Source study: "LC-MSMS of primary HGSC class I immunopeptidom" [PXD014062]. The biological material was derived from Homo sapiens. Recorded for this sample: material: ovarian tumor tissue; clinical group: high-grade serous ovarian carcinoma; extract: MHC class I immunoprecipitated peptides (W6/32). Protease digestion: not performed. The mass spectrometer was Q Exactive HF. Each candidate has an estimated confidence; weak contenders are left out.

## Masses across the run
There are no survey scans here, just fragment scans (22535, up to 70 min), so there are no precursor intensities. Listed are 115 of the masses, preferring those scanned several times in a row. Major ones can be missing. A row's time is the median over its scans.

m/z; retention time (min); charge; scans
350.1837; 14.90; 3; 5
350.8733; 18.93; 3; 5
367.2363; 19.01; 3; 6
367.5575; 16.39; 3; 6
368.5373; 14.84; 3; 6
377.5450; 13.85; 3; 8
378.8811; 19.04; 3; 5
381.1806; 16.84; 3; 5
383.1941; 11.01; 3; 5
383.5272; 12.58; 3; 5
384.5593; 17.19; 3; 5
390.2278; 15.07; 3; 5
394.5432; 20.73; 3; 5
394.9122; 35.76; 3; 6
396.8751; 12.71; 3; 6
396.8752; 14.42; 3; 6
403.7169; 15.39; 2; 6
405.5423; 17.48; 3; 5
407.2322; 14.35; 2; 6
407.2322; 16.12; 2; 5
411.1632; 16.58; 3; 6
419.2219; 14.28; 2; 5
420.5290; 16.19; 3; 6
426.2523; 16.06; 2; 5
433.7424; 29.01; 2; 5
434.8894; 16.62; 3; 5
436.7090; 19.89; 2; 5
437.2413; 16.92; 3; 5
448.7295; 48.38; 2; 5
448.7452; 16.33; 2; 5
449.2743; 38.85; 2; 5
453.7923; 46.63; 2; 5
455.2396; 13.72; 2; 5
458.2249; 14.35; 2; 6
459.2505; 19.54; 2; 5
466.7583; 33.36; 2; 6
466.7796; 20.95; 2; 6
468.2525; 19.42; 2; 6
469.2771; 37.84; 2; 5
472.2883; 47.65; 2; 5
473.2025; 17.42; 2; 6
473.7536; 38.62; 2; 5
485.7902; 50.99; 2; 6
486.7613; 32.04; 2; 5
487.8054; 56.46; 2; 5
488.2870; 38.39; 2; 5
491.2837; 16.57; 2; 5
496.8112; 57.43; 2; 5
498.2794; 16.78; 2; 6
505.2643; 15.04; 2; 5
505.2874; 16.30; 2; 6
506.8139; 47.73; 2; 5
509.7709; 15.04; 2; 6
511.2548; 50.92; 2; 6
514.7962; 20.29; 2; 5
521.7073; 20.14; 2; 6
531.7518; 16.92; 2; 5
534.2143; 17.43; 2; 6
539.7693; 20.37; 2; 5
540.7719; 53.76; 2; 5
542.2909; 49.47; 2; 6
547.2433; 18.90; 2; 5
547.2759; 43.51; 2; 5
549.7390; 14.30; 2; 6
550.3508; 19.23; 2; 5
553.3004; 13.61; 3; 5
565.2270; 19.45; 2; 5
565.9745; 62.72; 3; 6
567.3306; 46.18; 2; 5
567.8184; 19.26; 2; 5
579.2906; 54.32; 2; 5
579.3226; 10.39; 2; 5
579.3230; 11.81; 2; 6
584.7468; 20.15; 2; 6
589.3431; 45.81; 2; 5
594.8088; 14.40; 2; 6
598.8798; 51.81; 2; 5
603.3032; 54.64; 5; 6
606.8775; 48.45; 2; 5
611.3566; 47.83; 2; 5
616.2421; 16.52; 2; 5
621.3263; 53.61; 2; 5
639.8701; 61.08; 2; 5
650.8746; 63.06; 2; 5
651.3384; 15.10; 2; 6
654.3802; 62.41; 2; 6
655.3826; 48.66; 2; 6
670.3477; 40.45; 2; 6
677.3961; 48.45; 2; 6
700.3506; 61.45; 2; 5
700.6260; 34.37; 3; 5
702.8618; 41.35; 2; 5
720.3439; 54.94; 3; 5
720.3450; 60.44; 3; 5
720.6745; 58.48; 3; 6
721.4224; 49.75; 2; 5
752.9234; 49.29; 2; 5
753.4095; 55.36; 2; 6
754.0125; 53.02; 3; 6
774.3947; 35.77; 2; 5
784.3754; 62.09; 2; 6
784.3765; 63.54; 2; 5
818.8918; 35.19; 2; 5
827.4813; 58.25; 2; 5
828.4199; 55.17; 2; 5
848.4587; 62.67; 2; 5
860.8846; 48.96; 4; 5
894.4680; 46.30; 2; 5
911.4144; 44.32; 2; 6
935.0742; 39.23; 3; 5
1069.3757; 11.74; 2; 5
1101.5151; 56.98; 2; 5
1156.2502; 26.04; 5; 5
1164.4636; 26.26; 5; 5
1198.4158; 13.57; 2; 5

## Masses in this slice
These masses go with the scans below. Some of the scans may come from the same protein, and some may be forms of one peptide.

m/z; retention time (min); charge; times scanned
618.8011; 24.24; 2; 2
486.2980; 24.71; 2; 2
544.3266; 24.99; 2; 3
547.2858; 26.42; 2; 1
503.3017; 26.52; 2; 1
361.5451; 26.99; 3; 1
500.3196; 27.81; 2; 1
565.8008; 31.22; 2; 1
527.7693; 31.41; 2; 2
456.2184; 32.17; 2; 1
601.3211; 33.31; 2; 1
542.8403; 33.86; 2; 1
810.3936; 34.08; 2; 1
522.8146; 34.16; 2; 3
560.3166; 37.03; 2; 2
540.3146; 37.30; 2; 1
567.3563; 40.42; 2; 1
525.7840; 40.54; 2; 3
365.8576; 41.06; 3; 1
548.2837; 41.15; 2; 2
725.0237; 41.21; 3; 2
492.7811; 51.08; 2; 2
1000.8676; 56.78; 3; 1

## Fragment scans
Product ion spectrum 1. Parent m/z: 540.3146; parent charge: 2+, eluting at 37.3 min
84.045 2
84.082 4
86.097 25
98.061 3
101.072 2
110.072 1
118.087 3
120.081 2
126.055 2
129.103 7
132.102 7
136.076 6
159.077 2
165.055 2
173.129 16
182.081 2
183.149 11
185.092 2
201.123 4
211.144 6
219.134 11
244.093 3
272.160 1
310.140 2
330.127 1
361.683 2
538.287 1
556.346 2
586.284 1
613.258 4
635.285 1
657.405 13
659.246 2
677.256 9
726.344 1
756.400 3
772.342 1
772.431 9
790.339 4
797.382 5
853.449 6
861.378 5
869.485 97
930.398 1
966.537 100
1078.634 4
Proposed peptide: IPPDQQRLI 0.95
From: Ubiquitin-ribosomal protein eL40 fusion protein (UBA52, P62987) (or a close relative)
What each peak is: 966.537 = y8+, 869.485 = y7+, 86.097 = imm L/I, 657.405 = y5+, 183.149 = a2+, 772.431 = y6+, 132.102 = y1+, 211.144 = b2+, 244.093 = int(DQ), 310.140 = int(PPD), 101.072 = imm Q, 84.045 = imm Q-NH3

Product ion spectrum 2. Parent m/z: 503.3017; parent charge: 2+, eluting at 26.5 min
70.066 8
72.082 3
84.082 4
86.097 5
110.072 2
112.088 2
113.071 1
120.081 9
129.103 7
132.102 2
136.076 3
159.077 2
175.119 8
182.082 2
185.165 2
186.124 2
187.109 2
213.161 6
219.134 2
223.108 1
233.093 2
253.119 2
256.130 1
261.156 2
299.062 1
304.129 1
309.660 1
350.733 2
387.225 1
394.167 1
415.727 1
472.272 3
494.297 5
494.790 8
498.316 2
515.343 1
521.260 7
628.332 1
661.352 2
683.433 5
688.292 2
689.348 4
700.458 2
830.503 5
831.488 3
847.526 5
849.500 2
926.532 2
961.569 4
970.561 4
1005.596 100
Proposed peptide: GTFGKALRR 0.99
From: Leucine-rich repeats and immunoglobulin-like domains protein 3 (LRIG3, Q6UXM1)
What each peak is: 1005.596 = p+, 120.081 = imm F, 175.119 = y1+, 494.790 = p-NH3++, 847.526 = y7+, 494.297 = p-H2O++, 683.433 = y6-NH3+, 830.503 = y7-NH3+, 86.097 = imm L/I, 84.082 = imm K-NH3, 831.488 = b8+, 700.458 = y6+, 498.316 = y4-NH3+, 112.088 = imm R-NH3, 159.077 = b2+, 350.733 = y6++, 515.343 = y4+

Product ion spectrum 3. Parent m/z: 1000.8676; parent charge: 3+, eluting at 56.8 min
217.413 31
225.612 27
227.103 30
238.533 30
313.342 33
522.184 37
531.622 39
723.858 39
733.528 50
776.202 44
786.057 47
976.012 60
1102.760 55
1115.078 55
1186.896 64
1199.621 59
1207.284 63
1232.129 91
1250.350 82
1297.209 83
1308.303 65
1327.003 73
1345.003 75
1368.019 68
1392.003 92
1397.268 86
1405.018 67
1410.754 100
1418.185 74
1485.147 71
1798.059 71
Proposed peptide: no reliable match

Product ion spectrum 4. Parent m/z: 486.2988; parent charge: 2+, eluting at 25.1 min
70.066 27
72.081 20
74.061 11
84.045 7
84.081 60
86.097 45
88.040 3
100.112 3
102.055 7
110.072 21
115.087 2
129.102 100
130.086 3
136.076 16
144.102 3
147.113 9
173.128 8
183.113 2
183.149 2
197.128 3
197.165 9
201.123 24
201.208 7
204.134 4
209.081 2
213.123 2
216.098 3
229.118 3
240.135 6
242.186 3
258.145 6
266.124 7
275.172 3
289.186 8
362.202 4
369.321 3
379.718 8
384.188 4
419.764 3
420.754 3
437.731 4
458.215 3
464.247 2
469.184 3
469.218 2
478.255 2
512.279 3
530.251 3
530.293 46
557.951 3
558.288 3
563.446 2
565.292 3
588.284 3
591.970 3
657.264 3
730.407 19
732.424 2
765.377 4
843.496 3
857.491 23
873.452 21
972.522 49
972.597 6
Proposed peptide: KITVPASQK 0.95
From: B-cell linker protein (BLNK, Q8WV28)
What each peak is: 129.102 = y1-H2O+, 84.081 = imm K-NH3, 530.293 = y5+, 86.097 = imm L/I, 70.066 = imm P, 72.081 = imm V, 730.407 = y7+, 74.061 = imm T, 147.113 = y1+, 84.045 = imm Q-NH3, 258.145 = y2-NH3+, 362.202 = y3+, 384.188 = int(PASQ), 512.279 = y5-H2O+, 242.186 = b2+, 130.086 = y1-NH3+, 843.496 = y8+, 275.172 = y2+

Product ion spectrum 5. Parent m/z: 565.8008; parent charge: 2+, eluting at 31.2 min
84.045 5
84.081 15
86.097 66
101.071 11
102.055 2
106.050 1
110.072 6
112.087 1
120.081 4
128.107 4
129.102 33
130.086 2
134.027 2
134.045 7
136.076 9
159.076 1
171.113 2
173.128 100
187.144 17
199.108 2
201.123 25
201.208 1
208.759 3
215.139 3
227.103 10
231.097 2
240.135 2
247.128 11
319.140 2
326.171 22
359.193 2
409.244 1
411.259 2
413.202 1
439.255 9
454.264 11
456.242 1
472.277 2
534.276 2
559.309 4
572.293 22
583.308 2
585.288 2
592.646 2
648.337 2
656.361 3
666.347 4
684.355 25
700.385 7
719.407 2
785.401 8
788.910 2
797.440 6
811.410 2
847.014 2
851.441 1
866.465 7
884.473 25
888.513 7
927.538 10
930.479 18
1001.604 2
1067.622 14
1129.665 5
Proposed peptide: TVTEKPEVID 0.99
From: Immunoglobulin G-binding protein G (spg, P06654, Streptococcus sp.), a common contaminant
What each peak is: 173.128 = a2+, 86.097 = imm L/I, 201.123 = b2+, 884.473 = b8+, 326.171 = int(PEV), 572.293 = y5+, 930.479 = y8+, 84.081 = imm K-NH3, 454.264 = int(KPEV), 247.128 = y2+, 227.103 = int(PE), 439.255 = int(PEVI), 785.401 = b7+, 866.465 = b8-H2O+, 134.045 = y1+, 700.385 = y6+, 84.045 = imm E-H2O, 559.309 = b5+, 656.361 = b6+, 199.108 = int(PE-CO), 231.097 = int(TE), 359.193 = int(TEK), 102.055 = imm E, 413.202 = b4-H2O+, 456.242 = int(TEKP)

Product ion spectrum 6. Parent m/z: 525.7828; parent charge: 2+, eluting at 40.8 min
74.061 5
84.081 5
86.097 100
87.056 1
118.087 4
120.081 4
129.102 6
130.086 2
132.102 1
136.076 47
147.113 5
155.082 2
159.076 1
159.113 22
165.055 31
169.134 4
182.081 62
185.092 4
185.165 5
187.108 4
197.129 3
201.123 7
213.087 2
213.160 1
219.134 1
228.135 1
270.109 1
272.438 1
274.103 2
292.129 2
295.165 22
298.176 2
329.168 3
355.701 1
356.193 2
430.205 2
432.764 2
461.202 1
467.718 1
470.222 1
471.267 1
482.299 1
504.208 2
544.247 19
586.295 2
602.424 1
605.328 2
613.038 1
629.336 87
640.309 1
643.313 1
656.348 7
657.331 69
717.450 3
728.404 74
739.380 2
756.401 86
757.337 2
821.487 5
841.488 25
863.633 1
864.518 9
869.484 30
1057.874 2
Proposed peptide: ASDRNIVLY 0.99
From: DDB1- and CUL4-associated factor 13 (DCAF13, Q9NV06)
What each peak is: 86.097 = imm L/I, 629.336 = a6+, 756.401 = b7+, 728.404 = a7+, 657.331 = b6+, 182.081 = y1+, 136.076 = imm Y, 869.484 = b8+, 841.488 = a8+, 295.165 = y2+, 544.247 = b5+, 185.165 = int(IV-CO), 329.168 = b6++, 274.103 = b3+, 430.205 = b4+, 739.380 = b7-NH3+, 213.160 = int(IV), 640.309 = b6-NH3+, 87.056 = imm N, 228.135 = int(NI), 159.076 = b2+

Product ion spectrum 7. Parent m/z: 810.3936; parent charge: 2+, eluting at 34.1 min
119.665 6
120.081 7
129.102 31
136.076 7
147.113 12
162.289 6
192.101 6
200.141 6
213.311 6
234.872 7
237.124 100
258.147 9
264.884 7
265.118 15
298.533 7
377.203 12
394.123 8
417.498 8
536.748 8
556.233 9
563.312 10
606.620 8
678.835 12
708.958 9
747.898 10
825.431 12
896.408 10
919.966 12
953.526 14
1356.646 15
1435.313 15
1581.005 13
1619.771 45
Proposed peptide: TYDDATKTFTVTEK 0.99
From: Immunoglobulin G-binding protein G (spg, P06654, Streptococcus sp.), a common contaminant
What each peak is: 237.124 = a2+, 1619.771 = p+, 129.102 = y1-H2O+, 265.118 = b2+, 953.526 = y8+, 825.431 = y7+, 377.203 = y3+, 147.113 = y1+, 896.408 = b8+, 563.312 = y10++, 258.147 = y2-H2O+, 394.123 = int(YDD), 136.076 = imm Y, 120.081 = imm F

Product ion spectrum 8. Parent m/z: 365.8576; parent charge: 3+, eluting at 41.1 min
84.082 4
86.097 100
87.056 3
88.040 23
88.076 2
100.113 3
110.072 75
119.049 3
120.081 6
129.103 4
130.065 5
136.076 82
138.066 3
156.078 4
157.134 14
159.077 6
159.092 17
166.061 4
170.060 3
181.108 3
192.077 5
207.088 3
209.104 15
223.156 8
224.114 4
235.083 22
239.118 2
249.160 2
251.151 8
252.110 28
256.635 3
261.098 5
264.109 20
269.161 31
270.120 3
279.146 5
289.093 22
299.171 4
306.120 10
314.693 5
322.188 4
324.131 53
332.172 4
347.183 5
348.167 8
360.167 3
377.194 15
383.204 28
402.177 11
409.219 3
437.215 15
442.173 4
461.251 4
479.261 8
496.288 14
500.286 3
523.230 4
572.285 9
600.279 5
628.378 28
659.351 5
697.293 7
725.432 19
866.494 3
Proposed peptide: DAHIYLNHI 0.99
From: Thymidylate synthase (TYMS, P04818)
What each peak is: 86.097 = imm L/I, 136.076 = imm Y, 110.072 = imm H, 324.131 = b3+, 269.161 = y2+, 383.204 = y3+, 252.110 = int(NH), 88.040 = a1+, 209.104 = int(AH), 437.215 = b4+, 496.288 = y4+, 306.120 = b3-H2O+, 572.285 = a5+, 479.261 = y4-NH3+, 251.151 = y2-H2O+, 159.077 = a2+, 659.351 = y5+, 600.279 = b5+, 322.188 = int(AHI), 224.114 = int(NH-CO), 409.219 = a4+, 87.056 = imm N, 181.108 = int(AH-CO)

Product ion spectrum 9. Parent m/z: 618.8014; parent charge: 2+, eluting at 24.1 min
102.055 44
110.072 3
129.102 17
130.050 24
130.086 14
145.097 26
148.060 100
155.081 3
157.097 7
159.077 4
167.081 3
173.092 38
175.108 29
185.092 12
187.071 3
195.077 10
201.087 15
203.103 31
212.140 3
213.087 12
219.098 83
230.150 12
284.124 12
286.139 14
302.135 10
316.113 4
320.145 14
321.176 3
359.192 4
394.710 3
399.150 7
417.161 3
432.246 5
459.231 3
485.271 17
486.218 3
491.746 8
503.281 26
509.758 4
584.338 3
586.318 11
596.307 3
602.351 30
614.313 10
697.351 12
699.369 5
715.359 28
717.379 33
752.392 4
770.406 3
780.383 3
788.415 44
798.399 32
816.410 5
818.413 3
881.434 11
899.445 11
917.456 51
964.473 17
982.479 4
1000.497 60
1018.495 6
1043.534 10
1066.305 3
Proposed peptide: TTTKAVDAETAE 0.99
From: Immunoglobulin G-binding protein G (spg, P06654, Streptococcus sp.), a common contaminant
What each peak is: 148.060 = y1+, 219.098 = y2+, 1000.497 = b10-H2O+, 917.456 = b9+, 102.055 = imm E, 788.415 = b8+, 173.092 = int(TA), 717.379 = b7+, 203.103 = b2+, 602.351 = b6+, 175.108 = a2+, 503.281 = b5+, 145.097 = int(TA-CO), 130.050 = y1-H2O+, 485.271 = b5-H2O+, 201.087 = y2-H2O+, 320.145 = y3+, 286.139 = b3-H2O+, 230.150 = int(TK), 185.092 = b2-H2O+, 899.445 = b9-H2O+, 302.135 = y3-H2O+, 432.246 = b4+, 699.369 = b7-H2O+, 509.758 = b10++, 359.192 = b7++, 316.113 = int(DAE), 159.077 = int(DA-CO), 187.071 = int(DA), 212.140 = int(TK-H2O), 394.710 = b8++, 770.406 = b8-H2O+, 155.081 = int(TA-H2O), 417.161 = int(DAET), 584.338 = b6-H2O+, 459.231 = b9++

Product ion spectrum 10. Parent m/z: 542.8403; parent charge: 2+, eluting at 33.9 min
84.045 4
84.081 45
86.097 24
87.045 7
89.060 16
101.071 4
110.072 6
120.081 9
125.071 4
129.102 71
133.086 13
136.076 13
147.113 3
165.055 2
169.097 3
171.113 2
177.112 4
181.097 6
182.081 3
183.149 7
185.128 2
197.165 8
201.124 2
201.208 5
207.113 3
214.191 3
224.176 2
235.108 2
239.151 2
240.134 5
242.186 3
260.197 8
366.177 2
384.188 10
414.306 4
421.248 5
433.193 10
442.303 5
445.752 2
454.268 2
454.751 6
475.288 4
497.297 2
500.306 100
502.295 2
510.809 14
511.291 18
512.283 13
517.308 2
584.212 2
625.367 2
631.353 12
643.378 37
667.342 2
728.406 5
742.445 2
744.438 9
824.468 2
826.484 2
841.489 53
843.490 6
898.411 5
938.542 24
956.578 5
Relative to scan 4, the neutral mass is about 113.08 Da heavier. Shared peaks include scan 4's b2+. Shifted by that mass: that scan's y1+ to 260.197 (y2+ here), y3+ to 475.288 (y4+ here), y5+ to 643.378 (y6+ here), y7+ to 843.490 (y8+ here), y8+ to 956.578 (y9+ here).
Proposed peptide: KITVPASQKL 0.99
From: B-cell linker protein (BLNK, Q8WV28)
What each peak is: 84.081 = imm K-NH3, 643.378 = y6+, 86.097 = imm L/I, 260.197 = y2+, 843.490 = y8+, 442.303 = b4+, 956.578 = y9+, 414.306 = a4+, 475.288 = y4+, 84.045 = imm Q-NH3, 101.071 = imm Q, 242.186 = b2+, 214.191 = a2+, 625.367 = y6-H2O+, 224.176 = b2-H2O+, 742.445 = y7+

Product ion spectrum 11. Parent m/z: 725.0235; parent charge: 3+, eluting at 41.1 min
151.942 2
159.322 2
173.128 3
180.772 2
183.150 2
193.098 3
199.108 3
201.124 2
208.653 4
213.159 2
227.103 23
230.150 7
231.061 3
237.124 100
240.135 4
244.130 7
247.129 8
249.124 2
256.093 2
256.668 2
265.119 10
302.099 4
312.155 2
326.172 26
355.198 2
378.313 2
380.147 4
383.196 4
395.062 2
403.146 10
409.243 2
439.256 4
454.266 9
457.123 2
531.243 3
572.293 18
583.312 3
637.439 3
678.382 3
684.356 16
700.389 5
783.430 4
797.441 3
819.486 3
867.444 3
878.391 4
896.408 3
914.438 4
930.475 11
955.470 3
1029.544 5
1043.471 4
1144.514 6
Relative to scan 7, this peptide measures about 553.28 Da heavier. Shared peaks include scan 7's b2+ and b8+. Moved by the same mass: scan 7's y1+ to 700.389 (y6+ here), y3+ to 930.475 (y8+ here).
Proposed peptide: TYDDATKTFTVTEKPEVID 0.99
From: Immunoglobulin G-binding protein G (spg, P06654, Streptococcus sp.), a common contaminant
What each peak is: 237.124 = a2+, 326.172 = int(PEV), 227.103 = int(PE), 572.293 = y5+, 930.475 = y8+, 403.146 = int(DDAT), 265.119 = b2+, 454.266 = int(KPEV), 247.129 = y2+, 230.150 = int(TK), 1144.514 = b10+, 1029.544 = y9+, 700.389 = y6+, 439.256 = int(PEVI), 380.147 = b3+, 914.438 = b16++, 302.099 = int(DDA), 1043.471 = b9+, 878.391 = b8-H2O+, 173.128 = int(TV-CO), 231.061 = int(DD), 896.408 = b8+, 199.108 = int(PE-CO), 201.124 = int(TV), 249.124 = int(TF), 355.198 = int(EKP), 213.159 = int(VI)

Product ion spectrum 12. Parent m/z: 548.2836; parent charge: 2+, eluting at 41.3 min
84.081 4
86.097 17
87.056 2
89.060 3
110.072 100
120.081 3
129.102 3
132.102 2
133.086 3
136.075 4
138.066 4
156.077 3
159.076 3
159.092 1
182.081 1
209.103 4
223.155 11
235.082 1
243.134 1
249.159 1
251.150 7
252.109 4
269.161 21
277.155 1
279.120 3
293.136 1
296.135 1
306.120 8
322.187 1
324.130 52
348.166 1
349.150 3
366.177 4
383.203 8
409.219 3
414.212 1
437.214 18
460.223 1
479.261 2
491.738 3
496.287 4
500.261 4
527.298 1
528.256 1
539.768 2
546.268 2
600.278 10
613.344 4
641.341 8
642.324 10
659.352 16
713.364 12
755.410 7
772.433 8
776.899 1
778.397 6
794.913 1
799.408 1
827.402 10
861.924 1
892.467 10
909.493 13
The same neutral mass as scan 8, in a different charge state and at about the same time. Shared peaks include that scan's b3+, b4+, b5+, y2+, y3+, y4+ and y5+.
Proposed peptide: DAHIYLNHI 0.99
From: Thymidylate synthase (TYMS, P04818)
What each peak is: 110.072 = imm H, 324.130 = b3+, 269.161 = y2+, 437.214 = b4+, 86.097 = imm L/I, 659.352 = y5+, 909.493 = y7+, 713.364 = b6+, 892.467 = y7-NH3+, 642.324 = y5-NH3+, 827.402 = b7+, 600.278 = b5+, 383.203 = y3+, 772.433 = y6+, 306.120 = b3-H2O+, 251.150 = y2-H2O+, 755.410 = y6-NH3+, 366.177 = y3-NH3+, 209.103 = int(AH), 496.287 = y4+, 136.075 = imm Y, 252.109 = int(NH), 409.219 = a4+, 159.076 = a2+, 132.102 = y1+, 479.261 = y4-NH3+, 539.768 = p-NH3++, 87.056 = imm N, 296.135 = a3+, 414.212 = int(HIY), 799.408 = a7+, 528.256 = int(YLNH), 527.298 = int(HIYL), 322.187 = int(AHI), 249.159 = int(IY-CO), 277.155 = int(IY)

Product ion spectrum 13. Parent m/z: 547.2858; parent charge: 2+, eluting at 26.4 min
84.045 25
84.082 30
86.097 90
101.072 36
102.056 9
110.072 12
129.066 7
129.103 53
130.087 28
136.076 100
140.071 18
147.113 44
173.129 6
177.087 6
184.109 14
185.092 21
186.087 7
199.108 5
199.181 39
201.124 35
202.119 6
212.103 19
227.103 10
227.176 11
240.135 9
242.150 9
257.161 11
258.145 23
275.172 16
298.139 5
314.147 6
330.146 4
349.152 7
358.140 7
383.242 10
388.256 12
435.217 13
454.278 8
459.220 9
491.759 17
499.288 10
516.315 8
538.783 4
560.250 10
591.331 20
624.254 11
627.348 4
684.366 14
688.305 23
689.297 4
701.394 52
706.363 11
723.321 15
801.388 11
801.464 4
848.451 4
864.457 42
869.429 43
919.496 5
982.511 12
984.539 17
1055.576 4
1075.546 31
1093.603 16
Proposed peptide: QTYGQQLQK 0.99
From: Interferon-induced GTP-binding protein Mx1 (MX1, P20591)
What each peak is: 136.076 = imm Y, 86.097 = imm L/I, 129.103 = y1-H2O+, 701.394 = y6+, 147.113 = y1+, 864.457 = y7+, 101.072 = a1+, 84.082 = imm K-NH3, 130.087 = y1-NH3+, 84.045 = imm Q-NH3, 688.305 = b6-H2O+, 258.145 = y2-NH3+, 212.103 = b2-H2O+, 275.172 = y2+, 684.366 = y6-NH3+, 388.256 = y3+, 801.388 = b7-H2O+, 257.161 = y2-H2O+, 499.288 = y4-NH3+, 560.250 = b5-H2O+, 242.150 = int(QL), 516.315 = y4+, 349.152 = int(YGQ), 186.087 = int(GQ), 314.147 = int(GQQ), 202.119 = a2+, 627.348 = y5-NH3+

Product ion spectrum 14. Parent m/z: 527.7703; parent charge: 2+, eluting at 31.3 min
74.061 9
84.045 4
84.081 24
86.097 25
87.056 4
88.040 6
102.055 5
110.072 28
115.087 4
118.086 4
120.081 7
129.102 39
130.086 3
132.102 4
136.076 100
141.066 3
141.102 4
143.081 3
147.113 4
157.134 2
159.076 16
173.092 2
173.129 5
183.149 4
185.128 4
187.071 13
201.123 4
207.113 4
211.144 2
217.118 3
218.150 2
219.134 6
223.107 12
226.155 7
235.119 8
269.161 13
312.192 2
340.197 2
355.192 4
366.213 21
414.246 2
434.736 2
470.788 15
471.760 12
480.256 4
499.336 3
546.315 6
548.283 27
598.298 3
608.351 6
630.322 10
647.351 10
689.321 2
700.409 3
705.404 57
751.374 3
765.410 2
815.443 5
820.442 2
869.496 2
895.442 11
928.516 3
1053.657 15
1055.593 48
Proposed peptide: DAYPKNPHL 0.99
From: Synaptosomal-associated protein 29 (SNAP29, O95721)
What each peak is: 136.076 = imm Y, 705.404 = y6+, 110.072 = imm H, 86.097 = imm L/I, 84.081 = imm K-NH3, 366.213 = y3+, 159.076 = a2+, 187.071 = b2+, 269.161 = y2+, 235.119 = int(PH), 226.155 = int(PK), 608.351 = y5+, 88.040 = a1+, 87.056 = imm N, 480.256 = y4+, 132.102 = y1+, 434.736 = y7++, 340.197 = int(PKN), 689.321 = b6+

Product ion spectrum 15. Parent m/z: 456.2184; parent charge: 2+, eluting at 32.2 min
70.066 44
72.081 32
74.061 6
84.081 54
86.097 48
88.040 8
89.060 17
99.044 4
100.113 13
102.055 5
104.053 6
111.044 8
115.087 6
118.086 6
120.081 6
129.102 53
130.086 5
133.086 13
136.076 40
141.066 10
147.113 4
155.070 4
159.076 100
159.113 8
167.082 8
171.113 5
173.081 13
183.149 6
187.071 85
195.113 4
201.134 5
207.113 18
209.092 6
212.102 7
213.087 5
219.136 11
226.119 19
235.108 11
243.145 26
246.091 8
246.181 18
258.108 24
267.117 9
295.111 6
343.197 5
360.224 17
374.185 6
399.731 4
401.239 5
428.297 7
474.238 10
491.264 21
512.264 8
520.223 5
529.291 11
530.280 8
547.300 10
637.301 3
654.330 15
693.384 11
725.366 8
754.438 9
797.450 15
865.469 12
Proposed peptide: DAAYMNKV 0.95
From: Keratin, type II cytoskeletal 5 (KRT5, P13647) (or a close relative), a common contaminant
What each peak is: 159.076 = a2+, 187.071 = b2+, 84.081 = imm K-NH3, 136.076 = imm Y, 72.081 = imm V, 243.145 = int(NK), 258.108 = b3+, 491.264 = y4+, 207.113 = int(AY-CO), 246.181 = y2+, 360.224 = y3+, 654.330 = y5+, 235.108 = int(AY), 474.238 = y4-NH3+, 267.117 = int(YM-CO), 725.366 = y6+, 246.091 = int(MN), 88.040 = a1+, 374.185 = int(MNK), 118.086 = y1+, 104.053 = imm M, 295.111 = int(YM), 343.197 = y3-NH3+, 637.301 = y5-NH3+

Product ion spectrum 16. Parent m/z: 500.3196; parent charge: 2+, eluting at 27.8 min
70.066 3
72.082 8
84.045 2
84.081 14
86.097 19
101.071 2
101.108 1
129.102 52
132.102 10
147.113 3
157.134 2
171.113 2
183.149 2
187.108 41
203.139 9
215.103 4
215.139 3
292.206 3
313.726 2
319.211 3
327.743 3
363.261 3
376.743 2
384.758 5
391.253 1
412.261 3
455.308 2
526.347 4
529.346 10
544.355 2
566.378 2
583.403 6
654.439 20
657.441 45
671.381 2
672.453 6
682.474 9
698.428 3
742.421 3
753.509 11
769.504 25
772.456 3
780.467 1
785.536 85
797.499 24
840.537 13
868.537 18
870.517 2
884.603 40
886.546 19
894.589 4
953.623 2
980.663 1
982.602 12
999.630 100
Proposed peptide: DVKKRAVAL 0.99
From: Dystonin (DST, Q03001)
What each peak is: 999.630 = p+, 785.536 = y7+, 657.441 = y6+, 187.108 = a2+, 884.603 = y8+, 769.504 = a7+, 797.499 = b7+, 86.097 = imm L/I, 868.537 = b8+, 84.081 = imm K-NH3, 840.537 = a8+, 132.102 = y1+, 529.346 = y5+, 203.139 = y2+, 72.082 = imm V, 384.758 = y7-NH3++, 215.103 = b2+, 698.428 = b6+, 455.308 = int(KRAV), 171.113 = int(AV), 101.108 = imm K, 780.467 = b7-NH3+

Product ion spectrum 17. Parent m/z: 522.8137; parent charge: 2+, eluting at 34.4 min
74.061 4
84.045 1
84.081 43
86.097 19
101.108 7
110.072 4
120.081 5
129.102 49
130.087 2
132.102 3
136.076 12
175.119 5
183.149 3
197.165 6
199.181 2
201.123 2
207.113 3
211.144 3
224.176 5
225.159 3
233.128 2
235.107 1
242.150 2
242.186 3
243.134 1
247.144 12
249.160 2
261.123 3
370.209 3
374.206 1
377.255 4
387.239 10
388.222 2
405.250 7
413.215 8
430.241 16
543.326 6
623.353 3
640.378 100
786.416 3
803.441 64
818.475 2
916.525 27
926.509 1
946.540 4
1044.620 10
Proposed peptide: KLYPLPSAR 0.99
From: DnaJ homolog subfamily B member 14 (DNAJB14, Q8TBM8)
What each peak is: 640.378 = y6+, 803.441 = y7+, 84.081 = imm K-NH3, 916.525 = y8+, 86.097 = imm L/I, 430.241 = y4+, 136.076 = imm Y, 1044.620 = p+, 387.239 = b3-H2O+, 413.215 = y4-NH3+, 405.250 = b3+, 101.108 = a1+, 543.326 = y5+, 224.176 = b2-H2O+, 175.119 = y1+, 377.255 = a3+, 183.149 = int(PL-CO), 207.113 = y4-NH3++, 242.186 = b2+, 623.353 = y6-NH3+, 225.159 = b2-NH3+, 211.144 = int(PL), 261.123 = int(YP), 786.416 = y7-NH3+, 388.222 = b3-NH3+, 233.128 = int(YP-CO), 374.206 = int(LYP)

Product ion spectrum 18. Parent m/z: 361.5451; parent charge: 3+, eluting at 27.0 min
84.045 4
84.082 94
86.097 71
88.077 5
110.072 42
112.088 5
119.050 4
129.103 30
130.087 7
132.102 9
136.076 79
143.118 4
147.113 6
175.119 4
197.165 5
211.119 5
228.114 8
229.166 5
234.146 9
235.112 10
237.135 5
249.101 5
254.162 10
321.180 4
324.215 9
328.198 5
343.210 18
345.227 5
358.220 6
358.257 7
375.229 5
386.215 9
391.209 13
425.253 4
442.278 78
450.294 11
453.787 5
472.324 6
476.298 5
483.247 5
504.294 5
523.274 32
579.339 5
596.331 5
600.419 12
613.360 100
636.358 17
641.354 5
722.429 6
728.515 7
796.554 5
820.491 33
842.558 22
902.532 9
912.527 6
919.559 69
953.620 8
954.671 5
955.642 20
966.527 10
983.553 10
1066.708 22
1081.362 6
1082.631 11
Proposed peptide: YARLHPRAV 0.99
From: Ubiquitin-ribosomal protein eL40 fusion protein (UBA52, P62987)
What each peak is: 613.360 = a5+, 136.076 = imm Y, 442.278 = y4+, 86.097 = imm L/I, 919.559 = y8+, 110.072 = imm H, 391.209 = b3+, 1082.631 = p+, 902.532 = y8-NH3+, 112.088 = imm R-NH3, 476.298 = a4+, 504.294 = b4+, 345.227 = y3+, 328.198 = y3-NH3+, 579.339 = y5+, 641.354 = b5+, 321.180 = b5++, 425.253 = y4-NH3+

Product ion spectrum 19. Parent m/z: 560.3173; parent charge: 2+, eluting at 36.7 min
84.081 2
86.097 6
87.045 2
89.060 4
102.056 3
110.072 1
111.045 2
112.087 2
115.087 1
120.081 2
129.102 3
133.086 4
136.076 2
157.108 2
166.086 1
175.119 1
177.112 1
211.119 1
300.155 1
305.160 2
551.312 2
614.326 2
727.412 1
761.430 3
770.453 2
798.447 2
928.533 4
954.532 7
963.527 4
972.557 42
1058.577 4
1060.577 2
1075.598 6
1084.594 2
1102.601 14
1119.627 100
Proposed peptide: RTTPGTLARF 0.90
From: Cleavage and polyadenylation specificity factor subunit 2 (CPSF2, Q9P2I0)
What each peak is: 1119.627 = p+, 86.097 = imm L/I, 963.527 = y9+, 761.430 = y7+, 798.447 = b8+, 120.081 = imm F, 305.160 = y2-NH3+, 614.326 = b6+, 770.453 = a8+, 112.087 = imm R-NH3, 551.312 = p-H2O++, 727.412 = b7+, 166.086 = y1+

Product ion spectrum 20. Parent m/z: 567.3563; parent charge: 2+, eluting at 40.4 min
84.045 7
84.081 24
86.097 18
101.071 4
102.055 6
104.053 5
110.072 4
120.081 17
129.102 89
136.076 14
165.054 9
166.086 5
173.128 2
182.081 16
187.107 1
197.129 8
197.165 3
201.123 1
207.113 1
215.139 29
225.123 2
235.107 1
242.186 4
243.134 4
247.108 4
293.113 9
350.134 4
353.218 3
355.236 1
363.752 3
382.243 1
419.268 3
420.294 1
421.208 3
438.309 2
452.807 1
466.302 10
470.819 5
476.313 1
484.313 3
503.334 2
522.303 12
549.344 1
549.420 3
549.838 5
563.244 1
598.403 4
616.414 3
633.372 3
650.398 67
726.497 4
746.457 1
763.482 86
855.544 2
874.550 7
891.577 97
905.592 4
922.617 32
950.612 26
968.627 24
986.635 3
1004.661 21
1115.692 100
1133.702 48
Proposed peptide: ELKIKRSLF 0.99
From: Septin-11 (SEPTIN11, Q9NVA2) (or a close relative)
What each peak is: 891.577 = y7+, 763.482 = y6+, 650.398 = y5+, 1133.702 = p+, 215.139 = a2+, 950.612 = b8-H2O+, 84.081 = imm K-NH3, 968.627 = b8+, 1004.661 = y8+, 86.097 = imm L/I, 120.081 = imm F, 522.303 = y4+, 466.302 = b4-H2O+, 874.550 = y7-NH3+, 84.045 = imm E-H2O, 102.055 = a1+, 166.086 = y1+, 242.186 = int(LK), 243.134 = b2+, 353.218 = b3-H2O+, 484.313 = b4+, 633.372 = y5-NH3+, 419.268 = b7-H2O++, 855.544 = b7+, 225.123 = b2-H2O+, 173.128 = int(SL-CO), 382.243 = y6++, 201.123 = int(SL), 746.457 = y6-NH3+

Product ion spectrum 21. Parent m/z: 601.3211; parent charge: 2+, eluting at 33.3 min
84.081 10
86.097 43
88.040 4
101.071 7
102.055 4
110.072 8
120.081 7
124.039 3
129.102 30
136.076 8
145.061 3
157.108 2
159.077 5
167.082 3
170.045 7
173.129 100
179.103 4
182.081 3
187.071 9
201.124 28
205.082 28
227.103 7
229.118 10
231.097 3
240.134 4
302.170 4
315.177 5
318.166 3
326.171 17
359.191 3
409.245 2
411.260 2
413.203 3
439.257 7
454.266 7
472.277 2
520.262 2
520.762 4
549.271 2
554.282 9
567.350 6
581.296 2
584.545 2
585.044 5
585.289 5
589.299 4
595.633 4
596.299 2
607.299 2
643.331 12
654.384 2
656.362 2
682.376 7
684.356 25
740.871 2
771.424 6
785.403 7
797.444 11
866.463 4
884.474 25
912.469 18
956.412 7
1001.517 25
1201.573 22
Against scan 5, this peptide measures about 71.04 Da heavier. Shared peaks include that scan's b2+, b6+, b7+ and b8+. Moved by the same mass: that scan's y1+ to 205.082 (y2+ here), y2+ to 318.166 (y3+ here), y5+ to 643.331 (y6+ here), y6+ to 771.424 (y7+ here), y8+ to 1001.517 (y9+ here).
Proposed peptide: TVTEKPEVIDA 0.99
From: Immunoglobulin G-binding protein G (spg, P06654, Streptococcus sp.), a common contaminant
What each peak is: 173.129 = a2+, 86.097 = imm L/I, 201.124 = b2+, 205.082 = y2+, 1001.517 = y9+, 884.474 = b8+, 326.171 = int(PEV), 643.331 = y6+, 84.081 = imm K-NH3, 229.118 = int(EV), 554.282 = int(PEVID), 187.071 = y2-H2O+, 227.103 = int(PE), 454.266 = int(KPEV), 439.257 = int(PEVI), 785.403 = b7+, 771.424 = y7+, 88.040 = imm D, 102.055 = imm E, 866.463 = b8-H2O+, 302.170 = b3+, 413.203 = b4-H2O+, 359.191 = int(TEK), 318.166 = y3+, 231.097 = int(TE), 656.362 = b6+

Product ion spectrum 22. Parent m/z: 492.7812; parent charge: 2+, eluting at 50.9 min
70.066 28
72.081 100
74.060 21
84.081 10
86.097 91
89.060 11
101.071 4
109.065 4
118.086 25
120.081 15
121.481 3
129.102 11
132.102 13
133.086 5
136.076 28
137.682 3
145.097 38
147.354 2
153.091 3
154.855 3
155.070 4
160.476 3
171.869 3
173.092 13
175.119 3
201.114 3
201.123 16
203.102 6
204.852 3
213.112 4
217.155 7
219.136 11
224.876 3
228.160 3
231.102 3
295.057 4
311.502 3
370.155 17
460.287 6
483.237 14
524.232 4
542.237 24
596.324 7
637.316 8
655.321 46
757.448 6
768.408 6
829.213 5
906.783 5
Proposed peptide: TATMHILVV 0.80; alternatively something unlisted 0.20
From: Integrator complex subunit 1 (INTS1, Q8N201), if the peptide is right
What each peak is: 72.081 = imm V, 86.097 = imm L/I, 655.321 = b6+, 145.097 = a2+, 118.086 = y1+, 542.237 = b5+, 74.060 = a1+, 370.155 = int(TMH), 483.237 = int(TMHI), 173.092 = b2+, 637.316 = b6-H2O+, 217.155 = y2+, 768.408 = b7+, 524.232 = b5-H2O+

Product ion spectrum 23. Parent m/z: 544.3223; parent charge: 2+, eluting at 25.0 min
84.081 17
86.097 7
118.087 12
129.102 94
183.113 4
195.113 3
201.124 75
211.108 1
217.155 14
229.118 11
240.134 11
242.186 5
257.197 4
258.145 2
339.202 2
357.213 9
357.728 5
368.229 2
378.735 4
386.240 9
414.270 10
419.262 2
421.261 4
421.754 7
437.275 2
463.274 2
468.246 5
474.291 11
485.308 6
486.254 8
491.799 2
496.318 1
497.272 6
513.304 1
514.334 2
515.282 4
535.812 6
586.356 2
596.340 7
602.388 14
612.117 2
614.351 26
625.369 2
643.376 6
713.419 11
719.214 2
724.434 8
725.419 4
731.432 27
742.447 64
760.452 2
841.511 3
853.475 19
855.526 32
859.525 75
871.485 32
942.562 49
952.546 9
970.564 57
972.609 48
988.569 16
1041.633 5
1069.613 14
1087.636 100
Proposed peptide: DLKEKKEVV 0.99
From: Prothymosin alpha (PTMA, P06454)
What each peak is: 1087.636 = p+, 859.525 = y7+, 201.124 = a2+, 742.447 = b6+, 970.564 = b8+, 942.562 = a8+, 972.609 = y8+, 871.485 = b7+, 731.432 = y6+, 614.351 = b5+, 853.475 = b7-H2O+, 84.081 = imm K-NH3, 217.155 = y2+, 602.388 = y5+, 118.087 = y1+, 474.291 = y4+, 229.118 = b2+, 713.419 = y6-H2O+, 240.134 = int(KE-H2O), 952.546 = b8-H2O+, 386.240 = int(KEK), 357.213 = b3+, 724.434 = b6-H2O+, 486.254 = b4+, 86.097 = imm L/I, 596.340 = b5-H2O+, 421.754 = y7-NH3++, 485.308 = int(KKEV), 535.812 = p-NH3++, 468.246 = b4-H2O+, 242.186 = int(LK), 515.282 = int(EKKE), 725.419 = b6-NH3+, 257.197 = int(KK), 421.261 = y7-H2O++, 841.511 = y7-H2O+, 258.145 = int(KE), 586.356 = a5+, 514.334 = int(KEKK), 339.202 = b3-H2O+, 368.229 = int(KEK-H2O), 211.108 = b2-H2O+

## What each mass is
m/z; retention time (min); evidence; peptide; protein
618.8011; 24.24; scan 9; TTTKAVDAETAE; spg of Streptococcus sp., a contaminant
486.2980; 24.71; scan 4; KITVPASQK; BLNK
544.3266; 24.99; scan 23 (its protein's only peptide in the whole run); DLKEKKEVV; PTMA (rests on one peptide)
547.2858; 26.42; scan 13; QTYGQQLQK; MX1
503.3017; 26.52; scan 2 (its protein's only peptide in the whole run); GTFGKALRR; LRIG3 (rests on one peptide)
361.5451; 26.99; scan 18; YARLHPRAV; UBA52
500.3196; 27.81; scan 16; DVKKRAVAL; DST
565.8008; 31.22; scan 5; TVTEKPEVID; spg of Streptococcus sp., a contaminant
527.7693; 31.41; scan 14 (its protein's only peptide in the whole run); DAYPKNPHL; SNAP29 (rests on one peptide)
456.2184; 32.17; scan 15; DAAYMNKV; KRT5 (or a close relative), a contaminant
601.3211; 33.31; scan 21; TVTEKPEVIDA; spg of Streptococcus sp., a contaminant
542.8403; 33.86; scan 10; KITVPASQKL; BLNK
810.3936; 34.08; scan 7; TYDDATKTFTVTEK; spg of Streptococcus sp., a contaminant
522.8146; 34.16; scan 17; KLYPLPSAR; DNAJB14
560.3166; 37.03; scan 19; RTTPGTLARF; CPSF2
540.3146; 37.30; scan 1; IPPDQQRLI; UBA52 (or a close relative)
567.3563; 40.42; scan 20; ELKIKRSLF; SEPTIN11 (or a close relative)
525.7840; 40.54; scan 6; ASDRNIVLY; DCAF13
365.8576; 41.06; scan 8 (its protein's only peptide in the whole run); DAHIYLNHI; TYMS (rests on one peptide)
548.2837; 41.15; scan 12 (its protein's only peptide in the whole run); DAHIYLNHI; TYMS (rests on one peptide)
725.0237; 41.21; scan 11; TYDDATKTFTVTEKPEVID; spg of Streptococcus sp., a contaminant
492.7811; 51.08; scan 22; TATMHILVV (uncertain); INTS1, if the peptide is right
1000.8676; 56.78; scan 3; not assigned; -

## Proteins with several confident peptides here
- Scans 1 and 18: 2 peptides of Ubiquitin-ribosomal protein eL40 fusion protein (UBA52, P62987). These scans cover residues 36-44 and 100-108 of its 128 residues. 1 of the peptides could also come from a close relative.
- Scans 4 and 10: 2 peptides of B-cell linker protein (BLNK, Q8WV28). These scans cover residues 6-15 of its 456 residues.
- Scans 5, 7, 9, 11 and 21: 5 peptides of Immunoglobulin G-binding protein G (spg, P06654, Streptococcus sp.), a common contaminant. These scans cover residues 270-289 and 312-323 of its 448 residues.